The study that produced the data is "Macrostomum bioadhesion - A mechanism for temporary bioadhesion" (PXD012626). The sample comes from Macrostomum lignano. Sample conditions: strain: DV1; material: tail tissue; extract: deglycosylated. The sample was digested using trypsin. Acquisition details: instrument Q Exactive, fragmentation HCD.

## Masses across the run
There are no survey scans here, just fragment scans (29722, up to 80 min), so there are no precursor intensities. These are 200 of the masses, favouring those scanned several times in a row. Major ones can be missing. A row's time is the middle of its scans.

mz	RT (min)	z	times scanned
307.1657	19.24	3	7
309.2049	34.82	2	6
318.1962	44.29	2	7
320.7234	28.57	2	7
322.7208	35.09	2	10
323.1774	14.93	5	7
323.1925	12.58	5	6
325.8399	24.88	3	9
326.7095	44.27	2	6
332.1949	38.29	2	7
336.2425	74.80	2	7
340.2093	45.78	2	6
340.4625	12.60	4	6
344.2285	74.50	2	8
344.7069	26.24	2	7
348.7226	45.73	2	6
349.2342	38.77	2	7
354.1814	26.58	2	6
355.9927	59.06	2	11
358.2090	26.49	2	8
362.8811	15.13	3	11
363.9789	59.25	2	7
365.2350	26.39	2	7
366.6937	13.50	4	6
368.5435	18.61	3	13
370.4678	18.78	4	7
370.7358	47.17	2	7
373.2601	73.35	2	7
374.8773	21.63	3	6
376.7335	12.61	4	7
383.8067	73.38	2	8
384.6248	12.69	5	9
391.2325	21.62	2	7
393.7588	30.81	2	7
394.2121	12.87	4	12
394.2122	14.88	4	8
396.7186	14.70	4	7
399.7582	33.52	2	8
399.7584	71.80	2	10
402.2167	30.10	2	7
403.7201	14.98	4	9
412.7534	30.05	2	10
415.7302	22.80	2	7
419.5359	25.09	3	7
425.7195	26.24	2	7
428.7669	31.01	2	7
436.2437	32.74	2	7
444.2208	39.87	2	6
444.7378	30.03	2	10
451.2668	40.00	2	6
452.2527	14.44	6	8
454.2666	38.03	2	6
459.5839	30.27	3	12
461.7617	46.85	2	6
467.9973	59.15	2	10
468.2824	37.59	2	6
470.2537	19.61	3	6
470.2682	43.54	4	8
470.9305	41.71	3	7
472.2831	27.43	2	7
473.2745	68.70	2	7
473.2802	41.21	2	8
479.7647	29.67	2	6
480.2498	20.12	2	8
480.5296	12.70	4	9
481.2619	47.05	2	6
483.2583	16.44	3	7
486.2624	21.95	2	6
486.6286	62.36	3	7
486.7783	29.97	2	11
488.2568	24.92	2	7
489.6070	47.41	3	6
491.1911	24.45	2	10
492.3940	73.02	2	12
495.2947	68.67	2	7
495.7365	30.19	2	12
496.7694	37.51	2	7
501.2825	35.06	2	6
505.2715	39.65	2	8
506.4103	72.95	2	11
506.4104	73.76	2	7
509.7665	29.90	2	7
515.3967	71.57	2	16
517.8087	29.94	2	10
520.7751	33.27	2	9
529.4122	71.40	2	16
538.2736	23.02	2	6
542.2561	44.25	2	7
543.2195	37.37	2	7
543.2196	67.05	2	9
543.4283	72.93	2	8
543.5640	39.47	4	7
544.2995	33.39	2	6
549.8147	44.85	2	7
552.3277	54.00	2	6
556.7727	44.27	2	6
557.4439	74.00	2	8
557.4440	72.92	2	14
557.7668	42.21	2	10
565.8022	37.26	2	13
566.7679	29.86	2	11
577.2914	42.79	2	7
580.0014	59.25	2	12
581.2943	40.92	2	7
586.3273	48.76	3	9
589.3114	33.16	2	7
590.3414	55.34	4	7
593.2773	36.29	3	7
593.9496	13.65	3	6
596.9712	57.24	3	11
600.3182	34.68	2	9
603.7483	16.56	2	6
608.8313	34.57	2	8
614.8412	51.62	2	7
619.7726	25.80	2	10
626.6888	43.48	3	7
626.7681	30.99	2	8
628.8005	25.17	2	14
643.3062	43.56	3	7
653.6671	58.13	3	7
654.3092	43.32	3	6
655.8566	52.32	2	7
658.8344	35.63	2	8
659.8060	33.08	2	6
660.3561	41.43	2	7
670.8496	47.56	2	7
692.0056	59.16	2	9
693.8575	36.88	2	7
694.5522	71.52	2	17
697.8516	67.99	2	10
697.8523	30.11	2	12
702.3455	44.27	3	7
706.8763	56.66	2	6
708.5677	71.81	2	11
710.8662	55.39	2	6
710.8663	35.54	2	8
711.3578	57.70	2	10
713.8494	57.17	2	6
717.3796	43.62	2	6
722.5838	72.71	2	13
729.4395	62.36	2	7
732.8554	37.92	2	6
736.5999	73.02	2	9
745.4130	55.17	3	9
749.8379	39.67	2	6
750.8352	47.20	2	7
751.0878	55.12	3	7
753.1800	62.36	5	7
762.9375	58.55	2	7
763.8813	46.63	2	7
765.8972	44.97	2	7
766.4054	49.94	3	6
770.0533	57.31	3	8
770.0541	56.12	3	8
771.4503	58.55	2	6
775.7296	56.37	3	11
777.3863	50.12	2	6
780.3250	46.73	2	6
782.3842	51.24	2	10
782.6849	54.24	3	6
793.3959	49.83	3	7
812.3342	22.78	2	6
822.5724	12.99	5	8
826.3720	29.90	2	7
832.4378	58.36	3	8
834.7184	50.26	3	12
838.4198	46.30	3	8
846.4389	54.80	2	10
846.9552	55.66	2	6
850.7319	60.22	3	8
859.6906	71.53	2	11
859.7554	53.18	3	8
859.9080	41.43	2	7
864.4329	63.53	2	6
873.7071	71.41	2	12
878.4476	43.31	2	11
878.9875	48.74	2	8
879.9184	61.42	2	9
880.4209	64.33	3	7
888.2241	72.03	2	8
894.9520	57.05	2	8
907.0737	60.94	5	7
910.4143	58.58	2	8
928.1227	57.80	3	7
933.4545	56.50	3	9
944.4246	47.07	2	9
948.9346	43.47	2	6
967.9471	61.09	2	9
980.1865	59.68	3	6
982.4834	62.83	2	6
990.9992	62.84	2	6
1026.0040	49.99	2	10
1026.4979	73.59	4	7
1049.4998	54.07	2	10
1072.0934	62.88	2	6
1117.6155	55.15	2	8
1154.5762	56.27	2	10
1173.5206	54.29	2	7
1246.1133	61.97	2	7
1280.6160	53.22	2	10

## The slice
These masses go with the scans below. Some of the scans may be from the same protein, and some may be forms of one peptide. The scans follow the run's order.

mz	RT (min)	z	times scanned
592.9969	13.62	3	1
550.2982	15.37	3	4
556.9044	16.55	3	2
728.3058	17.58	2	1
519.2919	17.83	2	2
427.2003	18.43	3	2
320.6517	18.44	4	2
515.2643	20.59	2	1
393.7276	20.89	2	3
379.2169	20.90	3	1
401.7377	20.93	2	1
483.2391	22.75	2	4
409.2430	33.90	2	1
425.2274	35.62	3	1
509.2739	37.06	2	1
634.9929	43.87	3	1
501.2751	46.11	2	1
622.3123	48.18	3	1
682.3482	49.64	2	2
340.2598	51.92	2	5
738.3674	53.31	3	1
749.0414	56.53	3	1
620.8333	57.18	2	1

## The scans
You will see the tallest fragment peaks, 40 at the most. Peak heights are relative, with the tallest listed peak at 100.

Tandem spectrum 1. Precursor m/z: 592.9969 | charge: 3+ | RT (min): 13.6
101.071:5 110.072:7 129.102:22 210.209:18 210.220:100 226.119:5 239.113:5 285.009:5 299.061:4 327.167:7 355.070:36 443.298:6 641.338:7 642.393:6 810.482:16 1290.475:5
Identified fragments:
  443.298 y4
  642.393 y6 +AQ
  810.482 y8 +PA
  641.338 b5
  129.102 y1-H2O
  101.071 imm. Q
Top hit: KQQQQPQTPAAQPAKK 90%
Protein: MICOS complex subunit MIC60 (BOX15_Mlig021598g1, A0A267FQU1)

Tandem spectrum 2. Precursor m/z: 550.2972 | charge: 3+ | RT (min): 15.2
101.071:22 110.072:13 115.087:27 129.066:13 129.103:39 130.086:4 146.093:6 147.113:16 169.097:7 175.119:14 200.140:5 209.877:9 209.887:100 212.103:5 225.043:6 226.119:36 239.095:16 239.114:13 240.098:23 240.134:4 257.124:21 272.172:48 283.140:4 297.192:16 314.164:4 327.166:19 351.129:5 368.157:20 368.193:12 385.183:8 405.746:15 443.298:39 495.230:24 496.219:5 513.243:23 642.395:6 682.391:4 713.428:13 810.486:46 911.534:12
Compared with scan 1, the neutral mass is about 128.10 Da lighter. The peaks in common include that scan's y4, y6 and y8. Shifted by that mass: scan 1's b5 to 513.243 (b4 here).
Identified fragments:
  147.113 y1 +K
  443.298 y4 +PAK
  642.395 y6 +AQ
  713.428 y7 +A
  810.486 y8 +P
  405.746 y8++
  911.534 y9 +T
  257.124 b2 +QQ
  385.183 b3 +Q
  513.243 b4 +Q
  129.103 y1-H2O
  130.086 y1-NH3
  239.114 b2-H2O
  240.098 b2-NH3
  368.157 b3-NH3
  495.230 b4-H2O
  496.219 b4-NH3
  101.071 a1
  169.097 internal PA
  200.140 internal AK
  226.119 internal QP
  240.134 internal PAA
  297.192 internal PAK
  327.166 internal PQT
  368.193 internal PAAQ
Top hit: QQQQPQTPAAQPAKK 99%
Protein: MICOS complex subunit MIC60 (BOX15_Mlig021598g1, A0A267FQU1)

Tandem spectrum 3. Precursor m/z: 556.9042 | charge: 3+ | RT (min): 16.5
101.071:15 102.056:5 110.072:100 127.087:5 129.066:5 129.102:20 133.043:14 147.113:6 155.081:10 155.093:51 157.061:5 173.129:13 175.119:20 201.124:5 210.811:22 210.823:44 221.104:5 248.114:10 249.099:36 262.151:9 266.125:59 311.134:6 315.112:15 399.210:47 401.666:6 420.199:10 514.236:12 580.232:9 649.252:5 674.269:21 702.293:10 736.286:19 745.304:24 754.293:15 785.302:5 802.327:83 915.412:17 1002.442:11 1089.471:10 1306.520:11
Identified fragments:
  175.119 y1 +R
  262.151 y2 +S
  399.210 y3 +H
  514.236 y4 +D
  674.269 y5 +C[+57.0215]
  745.304 y6 +A
  802.327 y7 +G
  401.666 y7++
  915.412 y8 +L
  1002.442 y9 +S
  1089.471 y10 +S
  1306.520 y12 +GC[+57.0215]
  702.293 y13++ +P
  266.125 b2 +HQ
  420.199 b4 +PG
  580.232 b5 +C[+57.0215]
  754.293 b7 +SS
  785.302 y7-NH3
  248.114 b2-H2O
  249.099 b2-NH3
  649.252 b6-H2O
  736.286 b7-H2O
  127.087 internal PG-CO
  129.066 internal GA
  155.081 internal PG
  173.129 internal SL-CO
  201.124 internal SL
  315.112 internal PGC[+57.0215]
  101.071 imm. Q
  110.072 imm. H
  133.043 imm. C(cam)
Top hit: HQPGC[+57.0215]SSLGAC[+57.0215]DHSR 99%
Protein: Lipase domain-containing protein (A0A1I8GCF6)

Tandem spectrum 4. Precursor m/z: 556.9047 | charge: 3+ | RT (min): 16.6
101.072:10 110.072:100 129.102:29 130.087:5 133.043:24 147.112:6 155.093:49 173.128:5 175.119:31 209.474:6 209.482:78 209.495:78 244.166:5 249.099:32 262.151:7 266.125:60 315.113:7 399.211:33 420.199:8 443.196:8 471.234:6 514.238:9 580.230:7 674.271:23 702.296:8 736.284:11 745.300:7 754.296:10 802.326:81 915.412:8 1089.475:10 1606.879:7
The same precursor as scan 3 and at about the same time. The peaks in common include that scan's y3, y4, y5, y6, y7, y8, y10 and y13++.
Identified fragments:
  175.119 y1 +R
  262.151 y2 +S
  399.211 y3 +H
  514.238 y4 +D
  674.271 y5 +C[+57.0215]
  745.300 y6 +A
  802.326 y7 +G
  915.412 y8 +L
  1089.475 y10 +SS
  702.296 y13++ +PGC[+57.0215]
  266.125 b2 +HQ
  420.199 b4 +PG
  580.230 b5 +C[+57.0215]
  754.296 b7 +SS
  249.099 b2-NH3
  736.284 b7-H2O
  315.113 internal PGC[+57.0215]
  101.072 imm. Q
  110.072 imm. H
  133.043 imm. C(cam)
Top hit: HQPGC[+57.0215]SSLGAC[+57.0215]DHSR 99%
Protein: Lipase domain-containing protein (A0A1I8GCF6)

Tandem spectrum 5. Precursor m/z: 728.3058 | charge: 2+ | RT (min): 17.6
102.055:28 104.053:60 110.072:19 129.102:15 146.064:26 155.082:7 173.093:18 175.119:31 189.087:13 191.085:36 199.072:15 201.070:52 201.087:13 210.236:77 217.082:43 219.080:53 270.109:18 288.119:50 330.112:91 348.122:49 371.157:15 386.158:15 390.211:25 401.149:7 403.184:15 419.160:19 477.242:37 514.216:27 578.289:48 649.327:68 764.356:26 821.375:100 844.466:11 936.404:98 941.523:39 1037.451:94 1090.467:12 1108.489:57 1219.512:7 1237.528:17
Identified fragments:
  175.119 y1 +R
  390.211 y4 +GGT
  477.242 y5 +S
  578.289 y6 +T
  649.327 y7 +A
  764.356 y8 +D
  821.375 y9 +G
  936.404 y10 +D
  1037.451 y11 +T
  1108.489 y12 +A
  1237.528 y13 +E
  219.080 b2 +MS
  348.122 b3 +E
  419.160 b4 +A
  1219.512 y13-H2O
  201.070 b2-H2O
  330.112 b3-H2O
  401.149 b4-H2O
  191.085 a2
  155.082 internal AT-H2O
  173.093 internal AT
  189.087 internal TS
  199.072 internal SE-H2O
  201.087 internal EA
  217.082 internal SE
  270.109 internal SEA-H2O
  288.119 internal SEA
  102.055 imm. E
  104.053 imm. M
Top hit: MSEATDGDATSGGTR 99%
Protein: Ras-related protein Rab-3 (BOX15_Mlig019484g2, A0A267ENN2)

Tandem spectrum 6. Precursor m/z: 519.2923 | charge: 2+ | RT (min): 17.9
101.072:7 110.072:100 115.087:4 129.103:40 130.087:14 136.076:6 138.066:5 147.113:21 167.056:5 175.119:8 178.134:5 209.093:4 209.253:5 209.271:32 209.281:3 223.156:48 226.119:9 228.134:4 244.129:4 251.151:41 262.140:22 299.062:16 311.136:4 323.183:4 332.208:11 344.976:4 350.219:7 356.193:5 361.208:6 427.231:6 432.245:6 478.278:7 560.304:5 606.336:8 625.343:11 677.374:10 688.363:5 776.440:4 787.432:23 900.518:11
Identified fragments:
  147.113 y1 +K
  262.140 y2 +D
  361.208 y3 +V
  432.245 y4 +A
  560.304 y5 +Q
  688.363 y6 +Q
  787.432 y7 +V
  900.518 y8 +L
  251.151 b2 +HL
  350.219 b3 +V
  478.278 b4 +Q
  606.336 b5 +Q
  677.374 b6 +A
  776.440 b7 +V
  129.103 y1-H2O
  130.087 y1-NH3
  244.129 y2-H2O
  332.208 b3-H2O
  223.156 a2
  228.134 internal VQ
  356.193 internal VQQ
  427.231 internal VQQA
  101.072 imm. Q
  110.072 imm. H
Top hit: HLVQQAVDK 99%
Protein: MICOS complex subunit MIC60 (BOX15_Mlig021598g1, A0A267FQU1)

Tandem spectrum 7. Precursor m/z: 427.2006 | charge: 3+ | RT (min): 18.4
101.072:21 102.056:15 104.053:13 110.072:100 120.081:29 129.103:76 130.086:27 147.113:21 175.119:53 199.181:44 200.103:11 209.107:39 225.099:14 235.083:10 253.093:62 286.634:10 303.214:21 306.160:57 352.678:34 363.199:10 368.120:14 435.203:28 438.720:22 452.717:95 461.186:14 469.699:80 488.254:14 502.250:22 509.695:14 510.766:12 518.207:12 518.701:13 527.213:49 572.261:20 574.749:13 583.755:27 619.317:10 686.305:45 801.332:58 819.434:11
Identified fragments:
  175.119 y1 +R
  306.160 y2 +M
  435.203 y3 +E
  572.261 y4 +H
  286.634 y4++
  686.305 y5 +N
  801.332 y6 +D
  469.699 y7++ +H
  527.213 y8++ +D
  583.755 y9++ +L
  461.186 y7-NH3++
  518.207 y8-H2O++
  518.701 y8-NH3++
  574.749 y9-H2O++
  199.181 a2
  225.099 internal DH-CO
  253.093 internal DH
  368.120 internal DHD
  102.056 imm. E
  104.053 imm. M
  110.072 imm. H
Top hit: ILDHDNHEMR 99%
Protein: acyl-CoA oxidase (A0A1I8IR74)

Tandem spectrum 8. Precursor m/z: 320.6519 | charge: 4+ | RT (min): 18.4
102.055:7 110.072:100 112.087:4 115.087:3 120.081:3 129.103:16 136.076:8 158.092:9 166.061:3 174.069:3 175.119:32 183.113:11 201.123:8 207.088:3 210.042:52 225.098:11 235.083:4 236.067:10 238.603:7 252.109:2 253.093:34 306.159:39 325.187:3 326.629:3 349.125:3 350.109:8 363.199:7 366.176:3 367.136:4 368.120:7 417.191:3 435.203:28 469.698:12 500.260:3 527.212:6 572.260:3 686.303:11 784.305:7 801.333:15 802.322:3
Same neutral mass as scan 7, at another charge and at about the same time. Recurring here: that scan's y1, y2, y3, y4, y5, y6, y7++ and y8++.
Identified fragments:
  175.119 y1 +R
  306.159 y2 +M
  435.203 y3 +E
  572.260 y4 +H
  686.303 y5 +N
  801.333 y6 +D
  469.698 y7++ +H
  527.212 y8++ +D
  158.092 y1-NH3
  417.191 y3-H2O
  784.305 y6-NH3
  225.098 internal DH-CO
  252.109 internal NH
  253.093 internal DH
  366.176 internal LDH
  367.136 internal HDN
  368.120 internal DHD
  102.055 imm. E
  110.072 imm. H
  112.087 imm. R-NH3
Top hit: ILDHDNHEMR 99%
Protein: acyl-CoA oxidase (A0A1I8IR74)

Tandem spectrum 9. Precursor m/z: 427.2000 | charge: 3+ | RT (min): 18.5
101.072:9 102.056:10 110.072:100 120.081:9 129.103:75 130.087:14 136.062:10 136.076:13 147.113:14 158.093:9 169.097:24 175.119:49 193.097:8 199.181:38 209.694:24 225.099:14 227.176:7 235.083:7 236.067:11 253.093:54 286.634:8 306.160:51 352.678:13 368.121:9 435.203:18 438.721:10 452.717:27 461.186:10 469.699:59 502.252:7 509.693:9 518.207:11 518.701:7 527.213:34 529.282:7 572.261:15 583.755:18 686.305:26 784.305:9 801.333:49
The same neutral mass as scan 8, in a different charge state and at about the same time. The peaks in common include that scan's y1, y2, y3, y4, y5, y6, y7++ and y8++.
Identified fragments:
  175.119 y1 +R
  306.160 y2 +M
  435.203 y3 +E
  572.261 y4 +H
  286.634 y4++
  686.305 y5 +N
  801.333 y6 +D
  469.699 y7++ +H
  527.213 y8++ +D
  583.755 y9++ +L
  227.176 b2 +IL
  158.093 y1-NH3
  784.305 y6-NH3
  461.186 y7-NH3++
  518.207 y8-H2O++
  518.701 y8-NH3++
  199.181 a2
  225.099 internal DH-CO
  253.093 internal DH
  368.121 internal DHD
  102.056 imm. E
  110.072 imm. H
Top hit: ILDHDNHEMR 99%
Protein: acyl-CoA oxidase (A0A1I8IR74)

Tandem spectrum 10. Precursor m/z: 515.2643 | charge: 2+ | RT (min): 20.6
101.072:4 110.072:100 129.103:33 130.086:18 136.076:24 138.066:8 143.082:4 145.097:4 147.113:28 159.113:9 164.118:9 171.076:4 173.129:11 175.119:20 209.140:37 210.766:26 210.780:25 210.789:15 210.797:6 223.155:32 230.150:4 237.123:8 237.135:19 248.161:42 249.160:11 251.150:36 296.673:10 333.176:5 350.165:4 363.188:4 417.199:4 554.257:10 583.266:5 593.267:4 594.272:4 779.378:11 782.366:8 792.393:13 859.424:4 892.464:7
Identified fragments:
  147.113 y1 +K
  248.161 y2 +T
  363.188 y3 +D
  779.378 y7
  892.464 y8 +L
  251.150 b2 +HL
  554.257 b5 +STD
  782.366 b7 +ID
  129.103 y1-H2O
  130.086 y1-NH3
  230.150 y2-H2O
  223.155 a2
  417.199 internal LSTD
  110.072 imm. H
Top hit: HLSTDIDTK 99%
Protein: DNK domain-containing protein (A0A1I8IMT4)

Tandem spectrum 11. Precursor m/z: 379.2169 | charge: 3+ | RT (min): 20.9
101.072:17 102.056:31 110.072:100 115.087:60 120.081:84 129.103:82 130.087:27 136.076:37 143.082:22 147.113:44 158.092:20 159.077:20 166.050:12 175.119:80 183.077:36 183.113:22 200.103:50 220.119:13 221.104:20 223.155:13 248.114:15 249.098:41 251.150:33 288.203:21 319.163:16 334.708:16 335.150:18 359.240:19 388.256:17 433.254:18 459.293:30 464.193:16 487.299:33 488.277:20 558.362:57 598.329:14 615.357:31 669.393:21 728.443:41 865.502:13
Identified fragments:
  175.119 y1 +R
  288.203 y2 +L
  359.240 y3 +A
  487.299 y4 +Q
  615.357 y5 +Q
  728.443 y6 +L
  865.502 y7 +H
  433.254 y7++
  143.082 b2 +AA
  158.092 y1-NH3
  598.329 y5-NH3
  115.087 a2
  101.072 imm. Q
  110.072 imm. H
Top hit: AAQHLQQALR 99%
Protein: PCI domain-containing protein (BOX15_Mlig003045g1, A0A267F046)

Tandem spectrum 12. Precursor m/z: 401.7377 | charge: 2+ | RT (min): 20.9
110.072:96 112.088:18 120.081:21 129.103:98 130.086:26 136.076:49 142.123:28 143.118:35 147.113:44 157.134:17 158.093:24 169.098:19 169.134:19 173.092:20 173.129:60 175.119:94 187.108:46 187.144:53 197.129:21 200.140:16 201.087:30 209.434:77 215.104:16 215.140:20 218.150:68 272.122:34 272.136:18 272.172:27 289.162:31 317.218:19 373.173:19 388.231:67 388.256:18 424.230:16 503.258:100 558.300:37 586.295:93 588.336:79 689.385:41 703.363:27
Identified fragments:
  147.113 y1 +K
  218.150 y2 +A
  317.218 y3 +V
  388.256 y4 +A
  588.336 y6 +AE
  689.385 y7 +T
  215.140 b2 +LT
  129.103 y1-H2O
  130.086 y1-NH3
  200.140 y2-H2O
  197.129 b2-H2O
  187.144 a2
  373.173 internal TAEA
Top hit: LTAEAVAK 95%
Protein: acyl-CoA oxidase (A0A1I8IR74)

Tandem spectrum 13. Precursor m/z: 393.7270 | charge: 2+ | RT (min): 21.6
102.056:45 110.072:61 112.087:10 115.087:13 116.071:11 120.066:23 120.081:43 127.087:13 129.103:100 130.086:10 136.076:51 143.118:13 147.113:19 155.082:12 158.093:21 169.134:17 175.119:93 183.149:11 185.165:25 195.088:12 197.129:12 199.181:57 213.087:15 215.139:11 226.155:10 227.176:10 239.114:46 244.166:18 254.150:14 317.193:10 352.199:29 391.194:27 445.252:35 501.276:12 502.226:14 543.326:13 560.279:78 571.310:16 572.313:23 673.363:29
Identified fragments:
  175.119 y1 +R
  317.193 y3 +AA
  445.252 y4 +Q
  560.279 y5 +D
  673.363 y6 +L
  227.176 b2 +LL
  158.093 y1-NH3
  199.181 a2
  112.087 imm. R-NH3
Top hit: LLDQAAR 85%
Protein: PCI domain-containing protein (BOX15_Mlig003045g1, A0A267F046)

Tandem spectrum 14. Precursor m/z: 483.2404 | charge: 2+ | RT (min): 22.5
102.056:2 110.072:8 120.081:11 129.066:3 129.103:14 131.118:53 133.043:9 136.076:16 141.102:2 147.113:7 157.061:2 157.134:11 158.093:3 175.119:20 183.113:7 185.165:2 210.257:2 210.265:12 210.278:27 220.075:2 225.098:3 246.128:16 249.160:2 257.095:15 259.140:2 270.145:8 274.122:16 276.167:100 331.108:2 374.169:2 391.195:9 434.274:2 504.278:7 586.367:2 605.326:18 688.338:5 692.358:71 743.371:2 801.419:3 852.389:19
Identified fragments:
  175.119 y1 +R
  276.167 y2 +T
  391.195 y3 +D
  504.278 y4 +I
  605.326 y5 +T
  692.358 y6 +S
  852.389 y7 +C[+57.0215]
  274.122 b2 +LC[+57.0215]
  158.093 y1-NH3
  259.140 y2-NH3
  374.169 y3-NH3
  246.128 a2
  133.043 imm. C(cam)
Top hit: LC[+57.0215]STIDTR 99%
Protein: acyl-CoA oxidase (A0A1I8IR74)

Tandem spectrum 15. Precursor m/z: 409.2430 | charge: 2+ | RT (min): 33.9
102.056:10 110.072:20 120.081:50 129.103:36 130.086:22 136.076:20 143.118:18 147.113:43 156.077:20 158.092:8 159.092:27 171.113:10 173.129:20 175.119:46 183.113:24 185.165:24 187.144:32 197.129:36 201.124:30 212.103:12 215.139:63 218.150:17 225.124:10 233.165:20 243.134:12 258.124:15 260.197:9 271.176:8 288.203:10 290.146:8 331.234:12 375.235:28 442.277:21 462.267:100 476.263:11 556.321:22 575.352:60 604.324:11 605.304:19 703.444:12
Identified fragments:
  175.119 y1 +R
  288.203 y2 +I
  375.235 y3 +S
  462.267 y4 +S
  575.352 y5 +L
  243.134 b2 +EL
  158.092 y1-NH3
  271.176 y2-NH3
  225.124 b2-H2O
  102.056 a1
  215.139 a2
Top hit: ELLSSIR 90%
Protein: acyl-CoA oxidase (A0A1I8IR74)

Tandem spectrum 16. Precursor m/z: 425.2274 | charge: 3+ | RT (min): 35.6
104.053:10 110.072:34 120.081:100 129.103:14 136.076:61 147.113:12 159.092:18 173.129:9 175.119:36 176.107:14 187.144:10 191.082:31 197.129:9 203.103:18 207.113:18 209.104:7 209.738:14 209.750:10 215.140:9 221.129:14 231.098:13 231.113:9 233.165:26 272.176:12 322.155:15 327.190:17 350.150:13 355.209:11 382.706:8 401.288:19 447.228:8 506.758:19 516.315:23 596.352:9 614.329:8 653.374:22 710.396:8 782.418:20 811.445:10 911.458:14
Identified fragments:
  147.113 y1 +K
  355.209 y3 +HA
  596.352 y6 +GAL
  710.396 y7 +N
  811.445 y8 +T
  350.150 b2 +YW
  129.103 y1-H2O
  322.155 a2
  110.072 imm. H
  136.076 imm. Y
  159.092 imm. W
Top hit: YWITNGALHAK 95%
Protein: acyl-CoA oxidase (A0A1I8IR74)
Looks chimeric with: IFTEEHDLLR (3+, m/z 424.89): y1 175.119, y3 401.288, y4 516.315, y5 653.374, y6 782.418, y7 911.458

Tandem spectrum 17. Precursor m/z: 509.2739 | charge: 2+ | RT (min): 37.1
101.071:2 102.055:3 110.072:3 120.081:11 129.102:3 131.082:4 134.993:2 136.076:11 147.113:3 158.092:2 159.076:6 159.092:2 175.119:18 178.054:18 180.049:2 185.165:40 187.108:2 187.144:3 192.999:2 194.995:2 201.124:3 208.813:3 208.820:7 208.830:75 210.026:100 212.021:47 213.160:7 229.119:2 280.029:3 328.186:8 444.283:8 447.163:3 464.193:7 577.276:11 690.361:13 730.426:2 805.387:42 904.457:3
Identified fragments:
  175.119 y1 +R
  464.193 y3 +C[+57.0215]E
  577.276 y4 +I
  690.361 y5 +I
  805.387 y6 +D
  904.457 y7 +V
  213.160 b2 +LV
  328.186 b3 +D
  158.092 y1-NH3
  447.163 y3-NH3
  185.165 a2
  102.055 imm. E
Top hit: LVDIIC[+57.0215]ER 99%
Protein: Ras-related protein Rab-3 (BOX15_Mlig019484g2, A0A267ENN2)

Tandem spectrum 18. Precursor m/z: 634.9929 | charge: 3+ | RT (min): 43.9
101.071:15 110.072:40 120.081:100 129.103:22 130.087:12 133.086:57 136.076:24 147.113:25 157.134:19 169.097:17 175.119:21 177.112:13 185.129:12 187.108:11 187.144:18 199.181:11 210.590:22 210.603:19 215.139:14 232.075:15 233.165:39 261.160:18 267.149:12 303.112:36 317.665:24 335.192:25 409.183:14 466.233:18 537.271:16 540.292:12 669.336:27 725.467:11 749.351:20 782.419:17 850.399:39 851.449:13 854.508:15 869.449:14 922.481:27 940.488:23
Identified fragments:
  147.113 y1 +K
  335.192 y3 +ST
  466.233 y4 +M
  537.271 y5 +A
  317.665 y6++ +P
  749.351 y7 +D
  850.399 y8 +T
  261.160 b2 +IF
  540.292 b5 +AAH
  669.336 b6 +E
  782.419 b7 +L
  869.449 b8 +S
  940.488 b9 +A
  129.103 y1-H2O
  130.087 y1-NH3
  851.449 b8-H2O
  922.481 b9-H2O
  233.165 a2
  157.134 internal AI-CO
  169.097 internal PA
  185.129 internal AI
  187.144 internal IT-CO
  215.139 internal IT
  409.183 internal AAHE
  110.072 imm. H
  120.081 imm. F
Top hit: IFAAHELSAITDPAMSTK 99%
Protein: acyl-CoA oxidase (A0A1I8IR74)

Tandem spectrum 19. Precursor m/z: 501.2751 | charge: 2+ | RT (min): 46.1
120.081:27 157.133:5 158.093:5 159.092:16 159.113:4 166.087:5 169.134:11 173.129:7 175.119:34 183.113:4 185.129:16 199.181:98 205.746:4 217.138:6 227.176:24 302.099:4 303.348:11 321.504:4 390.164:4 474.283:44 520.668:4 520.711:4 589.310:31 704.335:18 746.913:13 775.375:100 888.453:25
Identified fragments:
  175.119 y1 +R
  474.283 y3 +WI
  589.310 y4 +D
  704.335 y5 +D
  775.375 y6 +A
  888.453 y7 +L
  227.176 b2 +LL
  158.093 y1-NH3
  199.181 a2
  157.133 internal LA-CO
  185.129 internal LA
  302.099 internal ADD
  159.092 imm. W
Top hit: LLADDWIR 99%
Protein: MICOS complex subunit MIC60 (BOX15_Mlig021598g1, A0A267FQU1)

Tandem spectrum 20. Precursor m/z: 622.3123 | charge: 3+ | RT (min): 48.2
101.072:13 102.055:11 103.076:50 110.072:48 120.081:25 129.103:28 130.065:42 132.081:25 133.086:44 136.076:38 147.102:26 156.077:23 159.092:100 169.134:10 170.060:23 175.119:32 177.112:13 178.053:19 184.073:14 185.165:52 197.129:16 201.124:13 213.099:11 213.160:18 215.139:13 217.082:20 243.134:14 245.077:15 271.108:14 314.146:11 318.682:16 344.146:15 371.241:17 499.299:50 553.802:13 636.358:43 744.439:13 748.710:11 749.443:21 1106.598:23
Identified fragments:
  175.119 y1 +R
  371.241 y3 +PV
  499.299 y5 +GA
  636.358 y6 +H
  318.682 y6++
  749.443 y7 +L
  1106.598 y10 +DEL
  553.802 y10++
  344.146 internal VDE
  101.072 imm. Q
  102.055 imm. E
  110.072 imm. H
  159.092 imm. W
Top hit: WTDEQVDELLHGAPVR 90%
Protein: EF-hand domain-containing protein (BOX15_Mlig009652g1, A0A267DDR4)

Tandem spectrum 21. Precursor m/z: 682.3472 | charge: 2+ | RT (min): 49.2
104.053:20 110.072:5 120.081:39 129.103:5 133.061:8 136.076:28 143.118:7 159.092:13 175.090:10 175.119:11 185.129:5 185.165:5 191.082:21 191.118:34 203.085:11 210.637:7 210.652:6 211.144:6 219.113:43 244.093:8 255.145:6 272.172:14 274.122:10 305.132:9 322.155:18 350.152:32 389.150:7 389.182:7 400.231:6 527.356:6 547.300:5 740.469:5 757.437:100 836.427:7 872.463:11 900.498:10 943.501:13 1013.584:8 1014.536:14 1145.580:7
Identified fragments:
  175.119 y1 +R
  272.172 y2 +P
  400.231 y3 +Q
  547.300 y4 +F
  757.437 y6 +PL
  872.463 y7 +D
  943.501 y8 +A
  1014.536 y9 +A
  1145.580 y10 +M
  219.113 b2 +AF
  350.152 b3 +M
  255.145 y2-NH3
  191.118 a2
  322.155 a3
  175.090 internal MA-CO
  203.085 internal MA
  211.144 internal PL
  274.122 internal MAA
  389.150 internal MAAD
  104.053 imm. M
  120.081 imm. F
Top hit: AFMAADPLFQPR 99%
Protein: acyl-CoA oxidase (A0A1I8IR74)
Looks chimeric with: YWLC[+57.0215]AAAGPIIK (2+, m/z 681.87): y5 527.356, y8 740.469, y9 900.498, y10 1013.584

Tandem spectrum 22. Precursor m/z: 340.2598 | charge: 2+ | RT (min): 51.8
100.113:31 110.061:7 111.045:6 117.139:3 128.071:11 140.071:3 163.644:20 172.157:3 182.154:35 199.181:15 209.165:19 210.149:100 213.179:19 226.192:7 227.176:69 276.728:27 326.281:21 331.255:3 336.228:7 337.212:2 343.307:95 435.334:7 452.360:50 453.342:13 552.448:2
Identified fragments: none made
Top hit: unassigned

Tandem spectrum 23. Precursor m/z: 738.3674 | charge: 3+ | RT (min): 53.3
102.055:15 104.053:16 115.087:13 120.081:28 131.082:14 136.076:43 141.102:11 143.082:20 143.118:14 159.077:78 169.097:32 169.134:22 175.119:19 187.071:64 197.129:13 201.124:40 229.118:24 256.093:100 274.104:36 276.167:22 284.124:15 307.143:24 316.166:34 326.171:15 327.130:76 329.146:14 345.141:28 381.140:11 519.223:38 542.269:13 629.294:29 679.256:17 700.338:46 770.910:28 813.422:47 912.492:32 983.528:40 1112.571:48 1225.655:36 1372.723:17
Identified fragments:
  175.119 y1 +R
  276.167 y2 +T
  542.269 y4 +HE
  700.338 y6 +AS
  813.422 y7 +L
  912.492 y8 +V
  983.528 y9 +A
  1112.571 y10 +E
  1225.655 y11 +L
  1372.723 y12 +F
  770.910 y14++ +PA
  187.071 b2 +DA
  274.104 b3 +S
  345.141 b4 +A
  256.093 b3-H2O
  327.130 b4-H2O
  159.077 a2
  141.102 internal PA-CO
  169.097 internal PA
  284.124 internal DPA
  316.166 internal PAF
  329.146 internal VND
  102.055 imm. E
  120.081 imm. F
Top hit: DASAVNDPAFLEAVLASHETR 99%
Protein: acyl-CoA oxidase (A0A1I8IR74)

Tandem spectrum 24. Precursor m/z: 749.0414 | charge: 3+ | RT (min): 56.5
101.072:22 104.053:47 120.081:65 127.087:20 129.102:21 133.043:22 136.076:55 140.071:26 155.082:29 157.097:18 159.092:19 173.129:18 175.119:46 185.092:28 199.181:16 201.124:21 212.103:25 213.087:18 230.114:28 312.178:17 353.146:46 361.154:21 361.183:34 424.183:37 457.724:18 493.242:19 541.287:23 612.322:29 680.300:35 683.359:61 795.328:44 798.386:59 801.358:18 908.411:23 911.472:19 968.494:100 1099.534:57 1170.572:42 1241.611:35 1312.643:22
Identified fragments:
  175.119 y1 +R
  312.178 y2 +H
  541.287 y4 +TQ
  612.322 y5 +A
  683.359 y6 +A
  798.386 y7 +D
  911.472 y8 +L
  968.494 y9 +G
  1099.534 y10 +M
  1170.572 y11 +A
  1241.611 y12 +A
  1312.643 y13 +A
  230.114 b2 +QT
  212.103 b2-H2O
  213.087 b2-NH3
  801.358 b8-H2O
  101.072 a1
  173.129 internal SL-CO
  201.124 internal SL
  361.154 internal LC[+57.0215]S
  104.053 imm. M
  133.043 imm. C(cam)
Top hit: QTASALC[+57.0215]SLAAAMGLDAATQHR picked at isotope +1 90%
Protein: MICOS complex subunit MIC60 (BOX15_Mlig021598g1, A0A267FQU1)

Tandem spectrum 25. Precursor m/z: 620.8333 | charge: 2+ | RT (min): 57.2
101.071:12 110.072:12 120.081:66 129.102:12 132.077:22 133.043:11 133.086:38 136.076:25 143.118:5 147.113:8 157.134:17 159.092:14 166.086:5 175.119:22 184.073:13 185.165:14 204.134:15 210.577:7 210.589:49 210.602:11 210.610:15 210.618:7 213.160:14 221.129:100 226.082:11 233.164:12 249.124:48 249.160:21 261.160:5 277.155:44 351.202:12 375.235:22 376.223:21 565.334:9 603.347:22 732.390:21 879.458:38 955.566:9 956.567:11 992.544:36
Identified fragments:
  175.119 y1 +R
  375.235 y3 +SI
  603.347 y5 +LD
  732.390 y6 +E
  879.458 y7 +F
  992.544 y8 +L
  249.124 b2 +TF
  221.129 a2
  233.164 internal FL-CO
  261.160 internal FL
  120.081 imm. F
Top hit: TFLFELDSIR 99%
Protein: MICOS complex subunit MIC60 (BOX15_Mlig021598g1, A0A267FQU1)

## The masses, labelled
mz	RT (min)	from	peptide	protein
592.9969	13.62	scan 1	KQQQQPQTPAAQPAKK	MICOS complex subunit MIC60 (A0A267FQU1)
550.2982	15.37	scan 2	QQQQPQTPAAQPAKK	MICOS complex subunit MIC60 (A0A267FQU1)
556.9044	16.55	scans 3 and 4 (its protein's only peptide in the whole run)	HQPGC[+57.0215]SSLGAC[+57.0215]DHSR	Lipase domain-containing protein (A0A1I8GCF6) (rests on one peptide)
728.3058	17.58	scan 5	MSEATDGDATSGGTR	Ras-related protein Rab-3 (A0A267ENN2)
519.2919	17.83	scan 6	HLVQQAVDK	MICOS complex subunit MIC60 (A0A267FQU1)
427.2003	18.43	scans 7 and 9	ILDHDNHEMR	acyl-CoA oxidase (A0A1I8IR74)
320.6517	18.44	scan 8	ILDHDNHEMR	acyl-CoA oxidase (A0A1I8IR74)
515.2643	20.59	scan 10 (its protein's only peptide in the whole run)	HLSTDIDTK	DNK domain-containing protein (A0A1I8IMT4) (rests on one peptide)
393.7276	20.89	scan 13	LLDQAAR	PCI domain-containing protein (A0A267F046)
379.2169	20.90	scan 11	AAQHLQQALR	PCI domain-containing protein (A0A267F046)
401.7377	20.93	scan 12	LTAEAVAK	acyl-CoA oxidase (A0A1I8IR74)
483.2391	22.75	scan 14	LC[+57.0215]STIDTR	acyl-CoA oxidase (A0A1I8IR74)
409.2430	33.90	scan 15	ELLSSIR	acyl-CoA oxidase (A0A1I8IR74)
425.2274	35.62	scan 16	YWITNGALHAK	acyl-CoA oxidase (A0A1I8IR74)
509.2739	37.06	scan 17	LVDIIC[+57.0215]ER	Ras-related protein Rab-3 (A0A267ENN2)
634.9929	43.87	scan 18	IFAAHELSAITDPAMSTK	acyl-CoA oxidase (A0A1I8IR74)
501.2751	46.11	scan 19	LLADDWIR	MICOS complex subunit MIC60 (A0A267FQU1)
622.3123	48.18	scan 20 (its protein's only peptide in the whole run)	WTDEQVDELLHGAPVR	EF-hand domain-containing protein (A0A267DDR4) (rests on one peptide)
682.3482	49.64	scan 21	AFMAADPLFQPR	acyl-CoA oxidase (A0A1I8IR74)
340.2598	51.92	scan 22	unknown	-
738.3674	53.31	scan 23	DASAVNDPAFLEAVLASHETR	acyl-CoA oxidase (A0A1I8IR74)
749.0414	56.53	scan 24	QTASALC[+57.0215]SLAAAMGLDAATQHR picked at isotope +1	MICOS complex subunit MIC60 (A0A267FQU1)
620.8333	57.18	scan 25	TFLFELDSIR	MICOS complex subunit MIC60 (A0A267FQU1)

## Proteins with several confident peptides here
- Scans 1, 2, 6, 19, 24 and 25: 6 peptides of MICOS complex subunit MIC60 (BOX15_Mlig021598g1, A0A267FQU1). These scans cover residues 152-167, 278-287, 366-374, 644-651 and 661-682 of its 690 residues.
- Scans 5 and 17: 2 peptides of Ras-related protein Rab-3 (BOX15_Mlig019484g2, A0A267ENN2). These scans cover residues 172-194 of its 209 residues.
- Scans 7, 8, 9, 12, 14, 15, 16, 18, 21 and 23: 8 peptides of acyl-CoA oxidase (A0A1I8IR74). These scans cover residues 323-332, 337-348, 385-402, 478-488, 750-770, 810-817, 830-836 and 872-879 of its 914 residues.
- Scans 11 and 13: 2 peptides of PCI domain-containing protein (BOX15_Mlig003045g1, A0A267F046). These scans cover residues 247-253 and 289-298 of its 518 residues.